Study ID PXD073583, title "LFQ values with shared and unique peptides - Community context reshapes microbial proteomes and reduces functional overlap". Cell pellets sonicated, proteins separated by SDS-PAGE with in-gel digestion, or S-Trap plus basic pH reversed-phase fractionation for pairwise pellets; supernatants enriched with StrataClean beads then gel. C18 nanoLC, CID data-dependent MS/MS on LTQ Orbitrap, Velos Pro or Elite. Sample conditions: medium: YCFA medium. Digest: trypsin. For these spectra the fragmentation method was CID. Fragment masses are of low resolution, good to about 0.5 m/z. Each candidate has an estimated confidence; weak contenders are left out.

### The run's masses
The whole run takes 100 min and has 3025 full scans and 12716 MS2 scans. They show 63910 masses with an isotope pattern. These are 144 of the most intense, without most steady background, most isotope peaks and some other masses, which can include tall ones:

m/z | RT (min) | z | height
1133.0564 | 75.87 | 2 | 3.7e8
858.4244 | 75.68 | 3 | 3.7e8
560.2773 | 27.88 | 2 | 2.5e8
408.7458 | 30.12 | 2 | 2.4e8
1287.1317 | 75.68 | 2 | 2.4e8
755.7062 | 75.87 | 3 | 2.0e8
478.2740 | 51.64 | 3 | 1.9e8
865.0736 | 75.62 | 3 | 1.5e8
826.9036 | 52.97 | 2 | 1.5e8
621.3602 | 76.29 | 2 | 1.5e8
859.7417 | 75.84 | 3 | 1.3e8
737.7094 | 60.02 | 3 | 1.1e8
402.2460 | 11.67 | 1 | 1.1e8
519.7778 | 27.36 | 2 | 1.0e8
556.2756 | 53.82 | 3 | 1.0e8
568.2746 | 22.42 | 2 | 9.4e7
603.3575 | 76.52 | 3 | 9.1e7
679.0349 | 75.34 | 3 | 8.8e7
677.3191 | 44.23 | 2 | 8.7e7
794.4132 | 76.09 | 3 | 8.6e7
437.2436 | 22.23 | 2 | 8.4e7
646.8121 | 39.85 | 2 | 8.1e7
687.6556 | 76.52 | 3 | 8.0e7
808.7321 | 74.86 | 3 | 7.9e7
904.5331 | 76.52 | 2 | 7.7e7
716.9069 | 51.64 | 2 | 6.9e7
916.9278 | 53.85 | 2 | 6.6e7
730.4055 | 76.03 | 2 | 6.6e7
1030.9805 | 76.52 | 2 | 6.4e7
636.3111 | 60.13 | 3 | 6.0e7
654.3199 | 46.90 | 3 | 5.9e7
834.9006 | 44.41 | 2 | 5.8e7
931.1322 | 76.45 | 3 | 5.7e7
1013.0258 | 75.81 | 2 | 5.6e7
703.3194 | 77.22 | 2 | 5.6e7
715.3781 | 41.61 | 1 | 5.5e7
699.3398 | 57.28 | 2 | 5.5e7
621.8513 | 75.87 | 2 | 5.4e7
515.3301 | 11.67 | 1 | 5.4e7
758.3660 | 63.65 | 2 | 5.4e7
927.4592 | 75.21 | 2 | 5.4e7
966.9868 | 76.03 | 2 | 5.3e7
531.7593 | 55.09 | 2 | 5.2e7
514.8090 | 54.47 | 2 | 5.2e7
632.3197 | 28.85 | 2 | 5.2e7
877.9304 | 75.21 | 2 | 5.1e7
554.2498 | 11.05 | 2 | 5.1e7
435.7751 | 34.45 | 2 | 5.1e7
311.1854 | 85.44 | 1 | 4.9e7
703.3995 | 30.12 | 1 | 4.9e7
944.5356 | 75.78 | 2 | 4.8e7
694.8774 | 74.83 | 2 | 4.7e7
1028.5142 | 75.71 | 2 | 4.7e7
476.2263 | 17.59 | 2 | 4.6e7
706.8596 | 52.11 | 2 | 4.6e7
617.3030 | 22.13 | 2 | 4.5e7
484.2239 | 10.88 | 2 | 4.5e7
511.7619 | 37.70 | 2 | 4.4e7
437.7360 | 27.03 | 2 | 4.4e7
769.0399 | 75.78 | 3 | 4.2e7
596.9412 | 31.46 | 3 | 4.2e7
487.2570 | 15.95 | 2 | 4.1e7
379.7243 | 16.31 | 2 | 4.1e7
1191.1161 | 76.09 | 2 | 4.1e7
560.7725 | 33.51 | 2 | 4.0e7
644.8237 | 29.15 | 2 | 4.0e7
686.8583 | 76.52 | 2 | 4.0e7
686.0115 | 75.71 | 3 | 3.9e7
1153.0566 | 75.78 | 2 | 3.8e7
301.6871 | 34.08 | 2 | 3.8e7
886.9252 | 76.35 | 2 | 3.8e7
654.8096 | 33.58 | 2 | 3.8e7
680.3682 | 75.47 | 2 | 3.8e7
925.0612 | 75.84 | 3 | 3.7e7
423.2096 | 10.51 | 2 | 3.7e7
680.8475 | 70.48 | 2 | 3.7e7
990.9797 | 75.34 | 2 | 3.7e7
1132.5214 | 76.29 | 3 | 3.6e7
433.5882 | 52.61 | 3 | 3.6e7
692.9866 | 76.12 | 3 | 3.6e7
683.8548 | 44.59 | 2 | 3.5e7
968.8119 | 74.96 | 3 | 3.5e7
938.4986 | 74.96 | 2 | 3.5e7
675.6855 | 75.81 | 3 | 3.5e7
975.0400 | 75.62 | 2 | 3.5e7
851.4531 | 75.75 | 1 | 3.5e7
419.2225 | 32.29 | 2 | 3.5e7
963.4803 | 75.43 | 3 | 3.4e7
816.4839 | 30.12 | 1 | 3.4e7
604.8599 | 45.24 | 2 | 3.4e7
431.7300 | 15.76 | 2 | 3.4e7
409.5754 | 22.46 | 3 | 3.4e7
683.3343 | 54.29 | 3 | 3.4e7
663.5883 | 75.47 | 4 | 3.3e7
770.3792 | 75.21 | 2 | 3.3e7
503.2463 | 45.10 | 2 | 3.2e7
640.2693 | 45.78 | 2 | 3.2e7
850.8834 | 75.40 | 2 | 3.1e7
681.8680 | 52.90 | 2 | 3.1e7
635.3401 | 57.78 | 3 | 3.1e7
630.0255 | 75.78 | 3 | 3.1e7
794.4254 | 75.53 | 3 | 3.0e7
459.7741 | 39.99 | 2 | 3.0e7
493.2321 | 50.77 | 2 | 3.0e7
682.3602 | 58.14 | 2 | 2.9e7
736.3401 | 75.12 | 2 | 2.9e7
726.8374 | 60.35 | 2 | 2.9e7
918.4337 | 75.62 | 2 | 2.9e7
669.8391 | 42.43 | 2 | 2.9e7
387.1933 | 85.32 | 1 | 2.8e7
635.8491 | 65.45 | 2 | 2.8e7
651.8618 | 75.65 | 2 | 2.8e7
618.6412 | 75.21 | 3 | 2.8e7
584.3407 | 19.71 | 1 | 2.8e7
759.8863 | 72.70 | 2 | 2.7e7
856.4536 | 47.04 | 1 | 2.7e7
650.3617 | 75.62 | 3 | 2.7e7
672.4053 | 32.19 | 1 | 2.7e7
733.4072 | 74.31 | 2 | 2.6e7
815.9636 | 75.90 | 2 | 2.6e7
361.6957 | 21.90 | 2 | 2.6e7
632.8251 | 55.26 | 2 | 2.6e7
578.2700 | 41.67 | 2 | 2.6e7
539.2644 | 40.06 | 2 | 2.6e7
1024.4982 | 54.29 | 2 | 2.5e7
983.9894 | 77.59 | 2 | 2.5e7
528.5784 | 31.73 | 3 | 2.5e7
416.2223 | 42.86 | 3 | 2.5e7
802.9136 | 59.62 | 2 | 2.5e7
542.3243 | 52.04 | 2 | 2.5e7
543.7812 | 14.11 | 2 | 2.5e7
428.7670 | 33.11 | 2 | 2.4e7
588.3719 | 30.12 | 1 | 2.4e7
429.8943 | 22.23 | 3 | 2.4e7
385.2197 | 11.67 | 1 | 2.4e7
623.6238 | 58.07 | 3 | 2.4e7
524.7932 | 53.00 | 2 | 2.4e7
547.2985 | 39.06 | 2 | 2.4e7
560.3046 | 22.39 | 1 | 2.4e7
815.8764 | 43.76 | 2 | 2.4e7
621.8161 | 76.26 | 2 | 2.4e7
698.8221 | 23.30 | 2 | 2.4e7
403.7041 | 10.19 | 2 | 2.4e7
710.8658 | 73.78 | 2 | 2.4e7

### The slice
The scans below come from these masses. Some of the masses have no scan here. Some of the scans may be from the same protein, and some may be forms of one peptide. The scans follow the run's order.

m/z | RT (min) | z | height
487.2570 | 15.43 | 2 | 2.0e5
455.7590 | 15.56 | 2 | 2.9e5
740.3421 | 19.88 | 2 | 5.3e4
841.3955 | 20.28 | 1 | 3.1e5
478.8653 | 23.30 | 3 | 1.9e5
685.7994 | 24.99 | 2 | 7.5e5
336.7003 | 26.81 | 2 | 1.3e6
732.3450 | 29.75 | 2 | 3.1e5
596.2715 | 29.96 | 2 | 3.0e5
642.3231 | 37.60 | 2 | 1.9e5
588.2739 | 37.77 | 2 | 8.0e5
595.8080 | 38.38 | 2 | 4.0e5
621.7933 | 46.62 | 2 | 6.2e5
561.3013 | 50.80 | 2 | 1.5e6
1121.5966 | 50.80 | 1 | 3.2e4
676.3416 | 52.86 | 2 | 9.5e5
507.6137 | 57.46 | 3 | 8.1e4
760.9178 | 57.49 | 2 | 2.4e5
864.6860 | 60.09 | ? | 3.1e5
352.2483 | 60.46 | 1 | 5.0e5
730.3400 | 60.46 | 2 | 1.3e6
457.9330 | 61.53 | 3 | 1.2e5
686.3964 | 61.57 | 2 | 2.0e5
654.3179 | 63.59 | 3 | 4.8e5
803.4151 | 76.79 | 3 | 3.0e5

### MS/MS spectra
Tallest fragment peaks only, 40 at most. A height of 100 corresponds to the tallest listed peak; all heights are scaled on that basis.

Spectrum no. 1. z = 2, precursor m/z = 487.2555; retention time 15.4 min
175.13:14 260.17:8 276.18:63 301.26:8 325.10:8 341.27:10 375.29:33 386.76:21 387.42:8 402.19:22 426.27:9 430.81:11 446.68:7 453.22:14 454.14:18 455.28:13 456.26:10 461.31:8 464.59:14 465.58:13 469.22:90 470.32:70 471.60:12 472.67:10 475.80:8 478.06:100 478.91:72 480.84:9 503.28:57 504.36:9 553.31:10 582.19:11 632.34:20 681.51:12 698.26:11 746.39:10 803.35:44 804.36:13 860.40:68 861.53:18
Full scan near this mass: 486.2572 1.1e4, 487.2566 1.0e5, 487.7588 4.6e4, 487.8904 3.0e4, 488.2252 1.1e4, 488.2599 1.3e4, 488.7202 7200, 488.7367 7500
ID: IAREEAER, probability 50%; IGNADEKAR, probability 15%
Protein: DUF1351 domain-containing protein (C4N24_01235, A0A329UH76, Faecalibacterium prausnitzii), if the peptide is right
Assignments (best match):
175.13 → y1
375.29 → y3
860.40 → y7
430.81 → y7++
341.27 → b3
453.22 → b4-NH3
582.19 → b5-NH3
478.06 → precursor-H2O++
861.53 → y7 M+1

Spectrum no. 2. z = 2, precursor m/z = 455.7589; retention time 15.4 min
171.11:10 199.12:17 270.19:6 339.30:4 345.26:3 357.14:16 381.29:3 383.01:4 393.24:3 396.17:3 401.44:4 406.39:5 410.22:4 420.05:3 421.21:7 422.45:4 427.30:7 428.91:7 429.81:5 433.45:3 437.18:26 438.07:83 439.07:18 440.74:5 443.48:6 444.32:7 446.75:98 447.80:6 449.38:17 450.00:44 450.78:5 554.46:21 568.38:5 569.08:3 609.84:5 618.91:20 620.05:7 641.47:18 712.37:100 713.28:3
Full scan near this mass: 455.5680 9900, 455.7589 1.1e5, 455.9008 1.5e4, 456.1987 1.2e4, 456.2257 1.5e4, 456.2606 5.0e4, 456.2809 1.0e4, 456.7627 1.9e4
ID: VVASPNPAR, probability 85%
Protein: Alpha-galactosidase (SAMN02745229_02998, A0A1M6APS8, Butyrivibrio fibrisolvens)
Assignments:
554.46 → y5
641.47 → y6
712.37 → y7
199.12 → b2
270.19 → b3
357.14 → b4
568.38 → b6
339.30 → b4-H2O
171.11 → a2
446.75 → precursor-H2O++
713.28 → y7 M+1

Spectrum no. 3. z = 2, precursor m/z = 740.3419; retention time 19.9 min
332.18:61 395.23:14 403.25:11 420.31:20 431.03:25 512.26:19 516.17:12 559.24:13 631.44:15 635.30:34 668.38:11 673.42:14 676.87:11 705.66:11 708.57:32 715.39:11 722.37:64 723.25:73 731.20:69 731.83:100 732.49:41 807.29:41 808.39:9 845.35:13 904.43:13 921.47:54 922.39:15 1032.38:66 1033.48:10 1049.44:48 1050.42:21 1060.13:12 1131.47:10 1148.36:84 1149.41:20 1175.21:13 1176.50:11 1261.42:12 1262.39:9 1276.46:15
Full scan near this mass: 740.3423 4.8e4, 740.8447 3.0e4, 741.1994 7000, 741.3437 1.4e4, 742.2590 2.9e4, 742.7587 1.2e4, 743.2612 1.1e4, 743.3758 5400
ID: M(ox)ALVQNGDSQDTGK, probability 99%
Protein: Alpha-galactosidase (SAMN02745229_02998, A0A1M6APS8, Butyrivibrio fibrisolvens)
Assignments:
420.31 → y4
635.30 → y6
807.29 → y8
921.47 → y9
1049.44 → y10
1148.36 → y11
1261.42 → y12
631.44 → y12++
332.18 → b3
431.03 → b4
559.24 → b5
673.42 → b6
845.35 → b8
1276.46 → b12
395.23 → y8-H2O++
1131.47 → y11-NH3
403.25 → a4 or y4-NH3
904.43 → y9-NH3 or a9
731.20 → precursor-H2O++
808.39 → y8 M+1
922.39 → y9 M+1
1050.42 → y10 M+1
1149.41 → y11 M+1
1262.39 → y12 M+1

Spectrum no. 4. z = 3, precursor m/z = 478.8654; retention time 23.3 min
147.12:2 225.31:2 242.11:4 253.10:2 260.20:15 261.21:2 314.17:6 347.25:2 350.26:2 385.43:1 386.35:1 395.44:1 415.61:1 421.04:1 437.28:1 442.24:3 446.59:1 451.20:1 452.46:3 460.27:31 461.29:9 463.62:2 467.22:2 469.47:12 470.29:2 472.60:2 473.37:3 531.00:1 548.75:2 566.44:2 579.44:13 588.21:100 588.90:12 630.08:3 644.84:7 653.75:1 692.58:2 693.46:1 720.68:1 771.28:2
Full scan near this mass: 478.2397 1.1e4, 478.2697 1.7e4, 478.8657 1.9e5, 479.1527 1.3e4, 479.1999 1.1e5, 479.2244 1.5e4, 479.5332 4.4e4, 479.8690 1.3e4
ID: none found

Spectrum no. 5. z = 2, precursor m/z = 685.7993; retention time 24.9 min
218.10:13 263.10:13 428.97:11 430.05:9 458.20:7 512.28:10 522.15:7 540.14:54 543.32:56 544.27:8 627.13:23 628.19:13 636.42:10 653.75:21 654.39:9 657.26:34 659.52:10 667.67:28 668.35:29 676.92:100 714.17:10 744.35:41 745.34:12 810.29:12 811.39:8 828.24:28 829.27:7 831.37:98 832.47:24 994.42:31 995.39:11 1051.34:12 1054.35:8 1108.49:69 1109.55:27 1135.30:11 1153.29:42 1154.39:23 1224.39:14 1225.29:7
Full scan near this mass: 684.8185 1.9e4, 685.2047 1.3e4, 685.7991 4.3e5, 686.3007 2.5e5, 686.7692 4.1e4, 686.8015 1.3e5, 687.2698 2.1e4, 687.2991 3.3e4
ID: DM(ox)GGYSSNPEVAK, probability 99%
Protein: ABC-type glycerol-3-phosphate transport system, substrate-binding protein (SAMN02745229_03482, A0A1M6DAI9, Butyrivibrio fibrisolvens)
Assignments:
218.10 → y2
543.32 → y5
657.26 → y6
744.35 → y7
831.37 → y8
994.42 → y9
1051.34 → y10
1108.49 → y11
263.10 → b2
540.14 → b5
627.13 → b6
714.17 → b7
828.24 → b8
1054.35 → b10
1153.29 → b11
1224.39 → b12
522.15 → b5-H2O
810.29 → b8-H2O
1135.30 → b11-H2O
676.92 → precursor-H2O++
544.27 → y5 M+1
628.19 → b6 M+1
745.34 → y7 M+1
811.39 → b8-H2O M+1
829.27 → b8 M+1
832.47 → y8 M+1
995.39 → y9 M+1
1109.55 → y11 M+1
1154.39 → b11 M+1
1225.29 → b12 M+1

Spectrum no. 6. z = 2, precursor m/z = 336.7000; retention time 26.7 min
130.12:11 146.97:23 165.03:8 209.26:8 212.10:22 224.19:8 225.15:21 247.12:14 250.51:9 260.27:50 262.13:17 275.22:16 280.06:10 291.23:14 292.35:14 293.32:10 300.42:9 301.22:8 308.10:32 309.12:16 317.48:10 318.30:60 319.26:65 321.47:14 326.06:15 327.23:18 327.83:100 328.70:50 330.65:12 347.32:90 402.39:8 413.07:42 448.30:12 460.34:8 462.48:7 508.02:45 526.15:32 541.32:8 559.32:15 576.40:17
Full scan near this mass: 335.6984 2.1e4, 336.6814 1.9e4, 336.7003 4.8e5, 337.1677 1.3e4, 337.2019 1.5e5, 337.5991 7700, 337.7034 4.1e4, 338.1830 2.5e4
ID: unidentified

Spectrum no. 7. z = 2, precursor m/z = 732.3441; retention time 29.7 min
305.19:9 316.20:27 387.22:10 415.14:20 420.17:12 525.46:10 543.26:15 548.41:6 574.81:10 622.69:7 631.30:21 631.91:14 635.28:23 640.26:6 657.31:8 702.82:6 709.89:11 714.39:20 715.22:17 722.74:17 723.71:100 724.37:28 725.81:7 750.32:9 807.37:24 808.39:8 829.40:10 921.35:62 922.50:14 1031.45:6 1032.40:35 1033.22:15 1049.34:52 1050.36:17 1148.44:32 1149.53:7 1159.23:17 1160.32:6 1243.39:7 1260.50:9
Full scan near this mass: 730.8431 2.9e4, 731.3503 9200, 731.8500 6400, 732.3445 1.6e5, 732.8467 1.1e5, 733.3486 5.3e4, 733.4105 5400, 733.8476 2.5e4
Compared with scan 3, this peptide measures about 16.00 Da lighter. The peaks in common include scan 3's y4, y6, y8, y9, y10, y11 and y12++. Shifted by that mass: scan 3's b3 to 316.20, b4 to 415.14, b5 to 543.26, b6 to 657.31, b8 to 829.40.
ID: MALVQNGDSQDTGK, probability 99%
Protein: Alpha-galactosidase (SAMN02745229_02998, A0A1M6APS8, Butyrivibrio fibrisolvens)
Assignments:
305.19 → y3
420.17 → y4
548.41 → y5
635.28 → y6
750.32 → y7
807.37 → y8
921.35 → y9
1049.34 → y10
1148.44 → y11
574.81 → y11++
631.30 → y12++
316.20 → b3
415.14 → b4
543.26 → b5
657.31 → b6
714.39 → b7
829.40 → b8
1159.23 → b11
1260.50 → b12
1031.45 → y10-H2O
1032.40 → y10-NH3
640.26 → b6-NH3
387.22 → a4
525.46 → y10++ or b5-H2O
723.71 → precursor-H2O++
808.39 → y8 M+1
922.50 → y9 M+1
1033.22 → y10-NH3 M+1
1050.36 → y10 M+1
1149.53 → y11 M+1
1160.32 → b11 M+1

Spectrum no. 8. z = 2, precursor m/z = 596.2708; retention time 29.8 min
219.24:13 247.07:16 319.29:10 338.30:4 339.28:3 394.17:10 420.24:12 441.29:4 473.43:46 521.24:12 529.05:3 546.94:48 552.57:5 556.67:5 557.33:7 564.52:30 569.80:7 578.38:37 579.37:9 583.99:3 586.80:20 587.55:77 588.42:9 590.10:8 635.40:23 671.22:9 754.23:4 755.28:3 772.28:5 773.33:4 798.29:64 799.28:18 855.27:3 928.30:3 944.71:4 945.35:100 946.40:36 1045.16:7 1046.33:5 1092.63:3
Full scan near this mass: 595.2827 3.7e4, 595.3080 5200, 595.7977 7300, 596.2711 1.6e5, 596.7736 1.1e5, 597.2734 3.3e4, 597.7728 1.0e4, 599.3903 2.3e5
ID: VFM(ox)YNTTGDK, probability 99%
Protein: ABC-type glycerol-3-phosphate transport system, substrate-binding protein (SAMN02745229_03482, A0A1M6DAI9, Butyrivibrio fibrisolvens)
Assignments:
319.29 → y3
420.24 → y4
521.24 → y5
635.40 → y6
798.29 → y7
945.35 → y8
473.43 → y8++
1092.63 → y9
546.94 → y9++
247.07 → b2
394.17 → b3
557.33 → b4
671.22 → b5
772.28 → b6
928.30 → y8-NH3
754.23 → b6-H2O
855.27 → b7-H2O
219.24 → a2
529.05 → a4
587.55 → precursor-H2O++
799.28 → y7 M+1
946.40 → y8 M+1

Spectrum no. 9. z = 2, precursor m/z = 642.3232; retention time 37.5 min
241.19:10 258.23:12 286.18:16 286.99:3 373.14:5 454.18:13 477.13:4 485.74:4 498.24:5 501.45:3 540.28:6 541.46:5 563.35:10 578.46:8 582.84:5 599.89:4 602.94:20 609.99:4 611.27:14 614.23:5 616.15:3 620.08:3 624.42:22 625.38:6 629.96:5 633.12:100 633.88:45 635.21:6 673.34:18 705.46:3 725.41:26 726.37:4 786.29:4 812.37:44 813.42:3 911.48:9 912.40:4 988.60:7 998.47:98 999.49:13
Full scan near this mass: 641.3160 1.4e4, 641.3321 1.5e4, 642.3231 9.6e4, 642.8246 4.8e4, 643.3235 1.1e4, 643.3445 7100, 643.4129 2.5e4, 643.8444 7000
ID: WVSVSGQTYTR, probability 99%
Protein: Adenylosuccinate lyase (SAMN02745229_01480, A0A1M5YGV9, Butyrivibrio fibrisolvens)
Assignments:
540.28 → y4
725.41 → y6
812.37 → y7
911.48 → y8
998.47 → y9
286.18 → b2
373.14 → b3
454.18 → b4-H2O
258.23 → a2 or y2-H2O
633.12 → precursor-H2O++
813.42 → y7 M+1
912.40 → y8 M+1
999.49 → y9 M+1

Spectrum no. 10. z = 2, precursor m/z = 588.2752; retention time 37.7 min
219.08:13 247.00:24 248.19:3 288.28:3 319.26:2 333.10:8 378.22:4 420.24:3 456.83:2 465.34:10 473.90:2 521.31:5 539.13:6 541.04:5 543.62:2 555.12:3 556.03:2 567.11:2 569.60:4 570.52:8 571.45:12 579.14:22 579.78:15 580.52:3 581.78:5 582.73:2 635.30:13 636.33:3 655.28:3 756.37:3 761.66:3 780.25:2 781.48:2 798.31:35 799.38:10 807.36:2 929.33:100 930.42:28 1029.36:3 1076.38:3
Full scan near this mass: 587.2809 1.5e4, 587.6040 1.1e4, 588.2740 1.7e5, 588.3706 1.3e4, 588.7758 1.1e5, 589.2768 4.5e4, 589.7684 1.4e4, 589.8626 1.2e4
Relative to scan 8, this peptide measures about 15.99 Da lighter. Shared peaks include that scan's b2, y3, y4, y5, y6 and y7. Shifted by that mass: scan 8's b3 to 378.22, b4 to 541.04, b5 to 655.28, b6 to 756.37, y8 to 929.33.
ID: VFMYNTTGDK, probability 99%
Protein: ABC-type glycerol-3-phosphate transport system, substrate-binding protein (SAMN02745229_03482, A0A1M6DAI9, Butyrivibrio fibrisolvens)
Assignments:
319.26 → y3
420.24 → y4
521.31 → y5
635.30 → y6
798.31 → y7
929.33 → y8
465.34 → y8++
1076.38 → y9
247.00 → b2
378.22 → b3
541.04 → b4
655.28 → b5
756.37 → b6
1029.36 → b9
780.25 → y7-H2O
219.08 → a2
579.14 → precursor-H2O++
636.33 → y6 M+1
799.38 → y7 M+1
930.42 → y8 M+1

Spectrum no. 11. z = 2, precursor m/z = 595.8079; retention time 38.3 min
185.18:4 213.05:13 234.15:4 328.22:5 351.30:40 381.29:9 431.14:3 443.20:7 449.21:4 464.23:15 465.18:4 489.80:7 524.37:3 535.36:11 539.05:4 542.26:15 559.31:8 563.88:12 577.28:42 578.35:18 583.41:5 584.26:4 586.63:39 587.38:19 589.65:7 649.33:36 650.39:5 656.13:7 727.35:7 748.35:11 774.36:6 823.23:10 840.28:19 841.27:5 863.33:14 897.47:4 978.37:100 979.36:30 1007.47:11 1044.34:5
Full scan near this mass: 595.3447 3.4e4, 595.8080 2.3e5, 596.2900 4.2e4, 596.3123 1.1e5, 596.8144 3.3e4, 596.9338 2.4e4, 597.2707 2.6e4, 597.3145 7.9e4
ID: LVDDVNAIGM(ox)K, probability 99%
Protein: Alpha-galactosidase (SAMN02745229_02998, A0A1M6APS8, Butyrivibrio fibrisolvens)
Assignments:
351.30 → y3
464.23 → y4
535.36 → y5
649.33 → y6
748.35 → y7
863.33 → y8
978.37 → y9
489.80 → y9++
213.05 → b2
328.22 → b3
443.20 → b4
542.26 → b5
656.13 → b6
727.35 → b7
840.28 → b8
897.47 → b9
1044.34 → b10
524.37 → b5-H2O
823.23 → b8-NH3
185.18 → a2
586.63 → precursor-H2O++
465.18 → y4 M+1
650.39 → y6 M+1
841.27 → b8 M+1
979.36 → y9 M+1

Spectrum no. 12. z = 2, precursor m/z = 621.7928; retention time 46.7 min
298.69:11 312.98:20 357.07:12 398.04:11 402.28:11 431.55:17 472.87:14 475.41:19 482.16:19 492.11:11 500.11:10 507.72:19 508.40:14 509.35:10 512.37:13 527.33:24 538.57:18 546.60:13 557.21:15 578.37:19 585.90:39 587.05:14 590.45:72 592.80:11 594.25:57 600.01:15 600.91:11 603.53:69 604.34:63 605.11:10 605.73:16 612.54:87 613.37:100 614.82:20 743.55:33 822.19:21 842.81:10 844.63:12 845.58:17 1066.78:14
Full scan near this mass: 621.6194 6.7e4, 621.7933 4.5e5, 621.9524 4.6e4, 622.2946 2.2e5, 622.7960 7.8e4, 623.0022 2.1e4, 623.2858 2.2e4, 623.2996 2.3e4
ID: unidentified

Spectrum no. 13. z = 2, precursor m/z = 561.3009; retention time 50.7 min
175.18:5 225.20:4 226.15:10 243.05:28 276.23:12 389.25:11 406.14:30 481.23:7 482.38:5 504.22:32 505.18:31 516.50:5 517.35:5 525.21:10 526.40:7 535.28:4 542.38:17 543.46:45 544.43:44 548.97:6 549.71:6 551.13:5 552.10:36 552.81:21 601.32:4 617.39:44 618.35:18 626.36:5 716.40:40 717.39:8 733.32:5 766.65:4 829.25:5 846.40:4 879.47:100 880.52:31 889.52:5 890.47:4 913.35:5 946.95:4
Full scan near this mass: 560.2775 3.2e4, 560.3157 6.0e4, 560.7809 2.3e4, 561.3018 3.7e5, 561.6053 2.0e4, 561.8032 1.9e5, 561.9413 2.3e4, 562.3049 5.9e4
ID: NQYVLDLTR, probability 99%
Protein: Alpha-galactosidase (SAMN02745229_02998, A0A1M6APS8, Butyrivibrio fibrisolvens)
Assignments:
175.18 → y1
276.23 → y2
389.25 → y3
504.22 → y4
617.39 → y5
716.40 → y6
879.47 → y7
243.05 → b2
406.14 → b3
618.35 → b5
733.32 → b6
846.40 → b7
225.20 → b2-H2O
226.15 → b2-NH3
601.32 → b5-NH3
552.10 → precursor-H2O++
717.39 → y6 M+1
880.52 → y7 M+1

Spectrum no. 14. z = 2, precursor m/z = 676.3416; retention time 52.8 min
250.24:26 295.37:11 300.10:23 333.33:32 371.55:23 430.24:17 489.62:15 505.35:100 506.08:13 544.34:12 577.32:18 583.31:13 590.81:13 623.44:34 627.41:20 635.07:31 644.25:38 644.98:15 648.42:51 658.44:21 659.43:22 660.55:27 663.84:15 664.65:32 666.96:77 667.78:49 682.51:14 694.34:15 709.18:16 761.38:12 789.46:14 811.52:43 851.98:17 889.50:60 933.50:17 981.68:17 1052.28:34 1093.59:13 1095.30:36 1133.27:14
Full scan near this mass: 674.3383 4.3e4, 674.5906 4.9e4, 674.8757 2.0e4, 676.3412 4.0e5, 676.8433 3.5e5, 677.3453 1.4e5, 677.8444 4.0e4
ID: DAIYQIEGSDIK, probability 90%
Protein: Alpha-galactosidase (SAMN02745229_02998, A0A1M6APS8, Butyrivibrio fibrisolvens)
Assignments:
648.42 → y6
761.38 → y7
889.50 → y8
1052.28 → y9
583.31 → y10++
300.10 → b3
666.96 → precursor-H2O++

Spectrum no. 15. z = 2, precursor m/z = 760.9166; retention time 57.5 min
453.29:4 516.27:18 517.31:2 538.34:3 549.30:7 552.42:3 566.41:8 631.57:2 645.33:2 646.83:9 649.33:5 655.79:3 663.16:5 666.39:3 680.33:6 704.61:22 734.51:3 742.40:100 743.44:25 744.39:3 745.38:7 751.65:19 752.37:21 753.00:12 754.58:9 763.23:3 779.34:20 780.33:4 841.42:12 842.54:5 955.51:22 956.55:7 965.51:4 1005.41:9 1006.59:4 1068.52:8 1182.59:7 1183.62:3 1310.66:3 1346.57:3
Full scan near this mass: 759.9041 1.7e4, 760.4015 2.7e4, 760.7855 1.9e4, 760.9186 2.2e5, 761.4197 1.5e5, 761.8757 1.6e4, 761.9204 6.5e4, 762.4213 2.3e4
ID: LPQNLNVPEPLMR, probability 99%
Protein: Alpha-galactosidase (SAMN02745229_02998, A0A1M6APS8, Butyrivibrio fibrisolvens)
Assignments:
516.27 → y4
645.33 → y5
742.40 → y6
841.42 → y7
955.51 → y8
1068.52 → y9
1182.59 → y10
1310.66 → y11
655.79 → y11++
704.61 → y12++
453.29 → b4
566.41 → b5
680.33 → b6
779.34 → b7
1005.41 → b9
1346.57 → b12
646.83 → y11-H2O++
549.30 → b5-NH3
538.34 → a5
751.65 → precursor-H2O++
517.31 → y4 M+1
743.44 → y6 M+1
780.33 → b7 M+1
842.54 → y7 M+1
956.55 → y8 M+1
1006.59 → b9 M+1
1183.62 → y10 M+1

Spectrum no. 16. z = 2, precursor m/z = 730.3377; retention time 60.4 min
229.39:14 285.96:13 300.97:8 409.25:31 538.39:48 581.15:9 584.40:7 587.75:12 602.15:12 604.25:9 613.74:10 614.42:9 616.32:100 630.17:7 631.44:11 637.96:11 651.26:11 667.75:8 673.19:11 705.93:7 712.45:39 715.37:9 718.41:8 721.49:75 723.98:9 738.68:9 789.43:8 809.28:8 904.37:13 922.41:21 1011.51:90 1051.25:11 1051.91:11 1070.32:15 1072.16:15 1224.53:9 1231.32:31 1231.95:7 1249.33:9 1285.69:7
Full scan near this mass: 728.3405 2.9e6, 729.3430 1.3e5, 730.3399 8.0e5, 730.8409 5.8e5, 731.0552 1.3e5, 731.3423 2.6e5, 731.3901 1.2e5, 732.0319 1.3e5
ID: DIGYGDTSIESFR, probability 99%
Protein: Alpha-galactosidase (SAMN02745229_02998, A0A1M6APS8, Butyrivibrio fibrisolvens)
Assignments:
409.25 → y3
538.39 → y4
651.26 → y5
1011.51 → y9
587.75 → y10++
1231.32 → y11
616.32 → y11++
673.19 → y12++
229.39 → b2
285.96 → b3
809.28 → b8
922.41 → b9
1051.25 → b10
1285.69 → b12
904.37 → b9-H2O
721.49 → precursor-H2O++

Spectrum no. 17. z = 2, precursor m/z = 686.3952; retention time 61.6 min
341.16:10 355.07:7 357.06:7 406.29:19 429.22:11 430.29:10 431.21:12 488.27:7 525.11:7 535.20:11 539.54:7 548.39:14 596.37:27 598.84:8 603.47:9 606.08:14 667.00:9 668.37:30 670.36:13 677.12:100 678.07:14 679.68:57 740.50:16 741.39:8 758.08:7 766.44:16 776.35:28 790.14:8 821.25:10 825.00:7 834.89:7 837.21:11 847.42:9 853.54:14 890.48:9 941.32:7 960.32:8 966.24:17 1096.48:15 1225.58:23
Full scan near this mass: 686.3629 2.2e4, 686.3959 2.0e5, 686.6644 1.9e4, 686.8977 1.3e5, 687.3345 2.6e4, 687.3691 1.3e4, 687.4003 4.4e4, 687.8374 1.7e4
ID: VVNVLAGIAESATK, probability 99%
Protein: Adenylosuccinate lyase (SAMN02745229_01480, A0A1M5YGV9, Butyrivibrio fibrisolvens)
Assignments:
406.29 → y4
535.20 → y5
606.08 → y6
776.35 → y8
847.42 → y9
960.32 → y10
525.11 → b5
596.37 → b6
766.44 → b8
1225.58 → b13
677.12 → precursor-H2O++

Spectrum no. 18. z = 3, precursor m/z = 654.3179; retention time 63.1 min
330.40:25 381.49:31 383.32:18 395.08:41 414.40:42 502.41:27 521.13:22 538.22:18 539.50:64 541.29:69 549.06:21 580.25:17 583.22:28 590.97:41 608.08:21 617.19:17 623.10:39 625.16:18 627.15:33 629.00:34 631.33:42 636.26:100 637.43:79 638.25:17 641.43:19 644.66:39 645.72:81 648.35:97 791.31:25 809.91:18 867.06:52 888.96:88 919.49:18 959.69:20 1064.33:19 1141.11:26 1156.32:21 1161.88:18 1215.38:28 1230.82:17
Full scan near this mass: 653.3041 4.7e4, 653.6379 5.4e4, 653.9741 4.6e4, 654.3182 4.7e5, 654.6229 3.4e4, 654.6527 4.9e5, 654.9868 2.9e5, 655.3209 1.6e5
ID: not identified

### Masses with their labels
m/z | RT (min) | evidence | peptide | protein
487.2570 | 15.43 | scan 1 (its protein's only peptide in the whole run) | IAREEAER (uncertain) | DUF1351 domain-containing protein (A0A329UH76), if the peptide is right (rests on one peptide)
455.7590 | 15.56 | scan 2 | VVASPNPAR | Alpha-galactosidase (A0A1M6APS8)
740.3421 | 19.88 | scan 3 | M(ox)ALVQNGDSQDTGK | Alpha-galactosidase (A0A1M6APS8)
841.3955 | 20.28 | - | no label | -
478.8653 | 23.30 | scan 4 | no label | -
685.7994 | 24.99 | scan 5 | DM(ox)GGYSSNPEVAK | ABC-type glycerol-3-phosphate transport system, substrate-binding protein (A0A1M6DAI9)
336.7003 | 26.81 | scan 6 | no label | -
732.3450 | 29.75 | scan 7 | MALVQNGDSQDTGK | Alpha-galactosidase (A0A1M6APS8)
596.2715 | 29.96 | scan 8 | VFM(ox)YNTTGDK | ABC-type glycerol-3-phosphate transport system, substrate-binding protein (A0A1M6DAI9)
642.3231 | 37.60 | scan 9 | WVSVSGQTYTR | Adenylosuccinate lyase (A0A1M5YGV9)
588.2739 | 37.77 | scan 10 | VFMYNTTGDK | ABC-type glycerol-3-phosphate transport system, substrate-binding protein (A0A1M6DAI9)
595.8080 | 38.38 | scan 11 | LVDDVNAIGM(ox)K | Alpha-galactosidase (A0A1M6APS8)
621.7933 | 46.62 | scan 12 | no label | -
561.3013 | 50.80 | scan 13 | NQYVLDLTR | Alpha-galactosidase (A0A1M6APS8)
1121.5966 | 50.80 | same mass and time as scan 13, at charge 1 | NQYVLDLTR | Alpha-galactosidase (A0A1M6APS8)
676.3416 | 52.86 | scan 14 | DAIYQIEGSDIK | Alpha-galactosidase (A0A1M6APS8)
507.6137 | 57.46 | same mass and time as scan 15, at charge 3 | LPQNLNVPEPLMR | Alpha-galactosidase (A0A1M6APS8)
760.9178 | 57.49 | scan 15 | LPQNLNVPEPLMR | Alpha-galactosidase (A0A1M6APS8)
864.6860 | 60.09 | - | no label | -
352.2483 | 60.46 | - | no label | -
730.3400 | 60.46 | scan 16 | DIGYGDTSIESFR | Alpha-galactosidase (A0A1M6APS8)
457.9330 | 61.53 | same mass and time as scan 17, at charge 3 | VVNVLAGIAESATK | Adenylosuccinate lyase (A0A1M5YGV9)
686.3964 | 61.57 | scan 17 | VVNVLAGIAESATK | Adenylosuccinate lyase (A0A1M5YGV9)
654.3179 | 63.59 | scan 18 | no label | -
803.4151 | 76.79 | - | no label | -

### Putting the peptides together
- Scans 2, 3, 7, 11, 13, 14, 15 and 16: 7 peptides of Alpha-galactosidase (SAMN02745229_02998, A0A1M6APS8, Butyrivibrio fibrisolvens). These scans cover residues 52-64, 209-221, 232-245, 397-407, 444-452, 669-677 and 688-699 of its 730 residues.
- Scans 5, 8 and 10: 2 peptides of ABC-type glycerol-3-phosphate transport system, substrate-binding protein (SAMN02745229_03482, A0A1M6DAI9, Butyrivibrio fibrisolvens). These scans cover residues 199-208 and 396-408 of its 477 residues.
- Scans 9 and 17: 2 peptides of Adenylosuccinate lyase (SAMN02745229_01480, A0A1M5YGV9, Butyrivibrio fibrisolvens). These scans cover residues 228-238 and 244-257 of its 477 residues.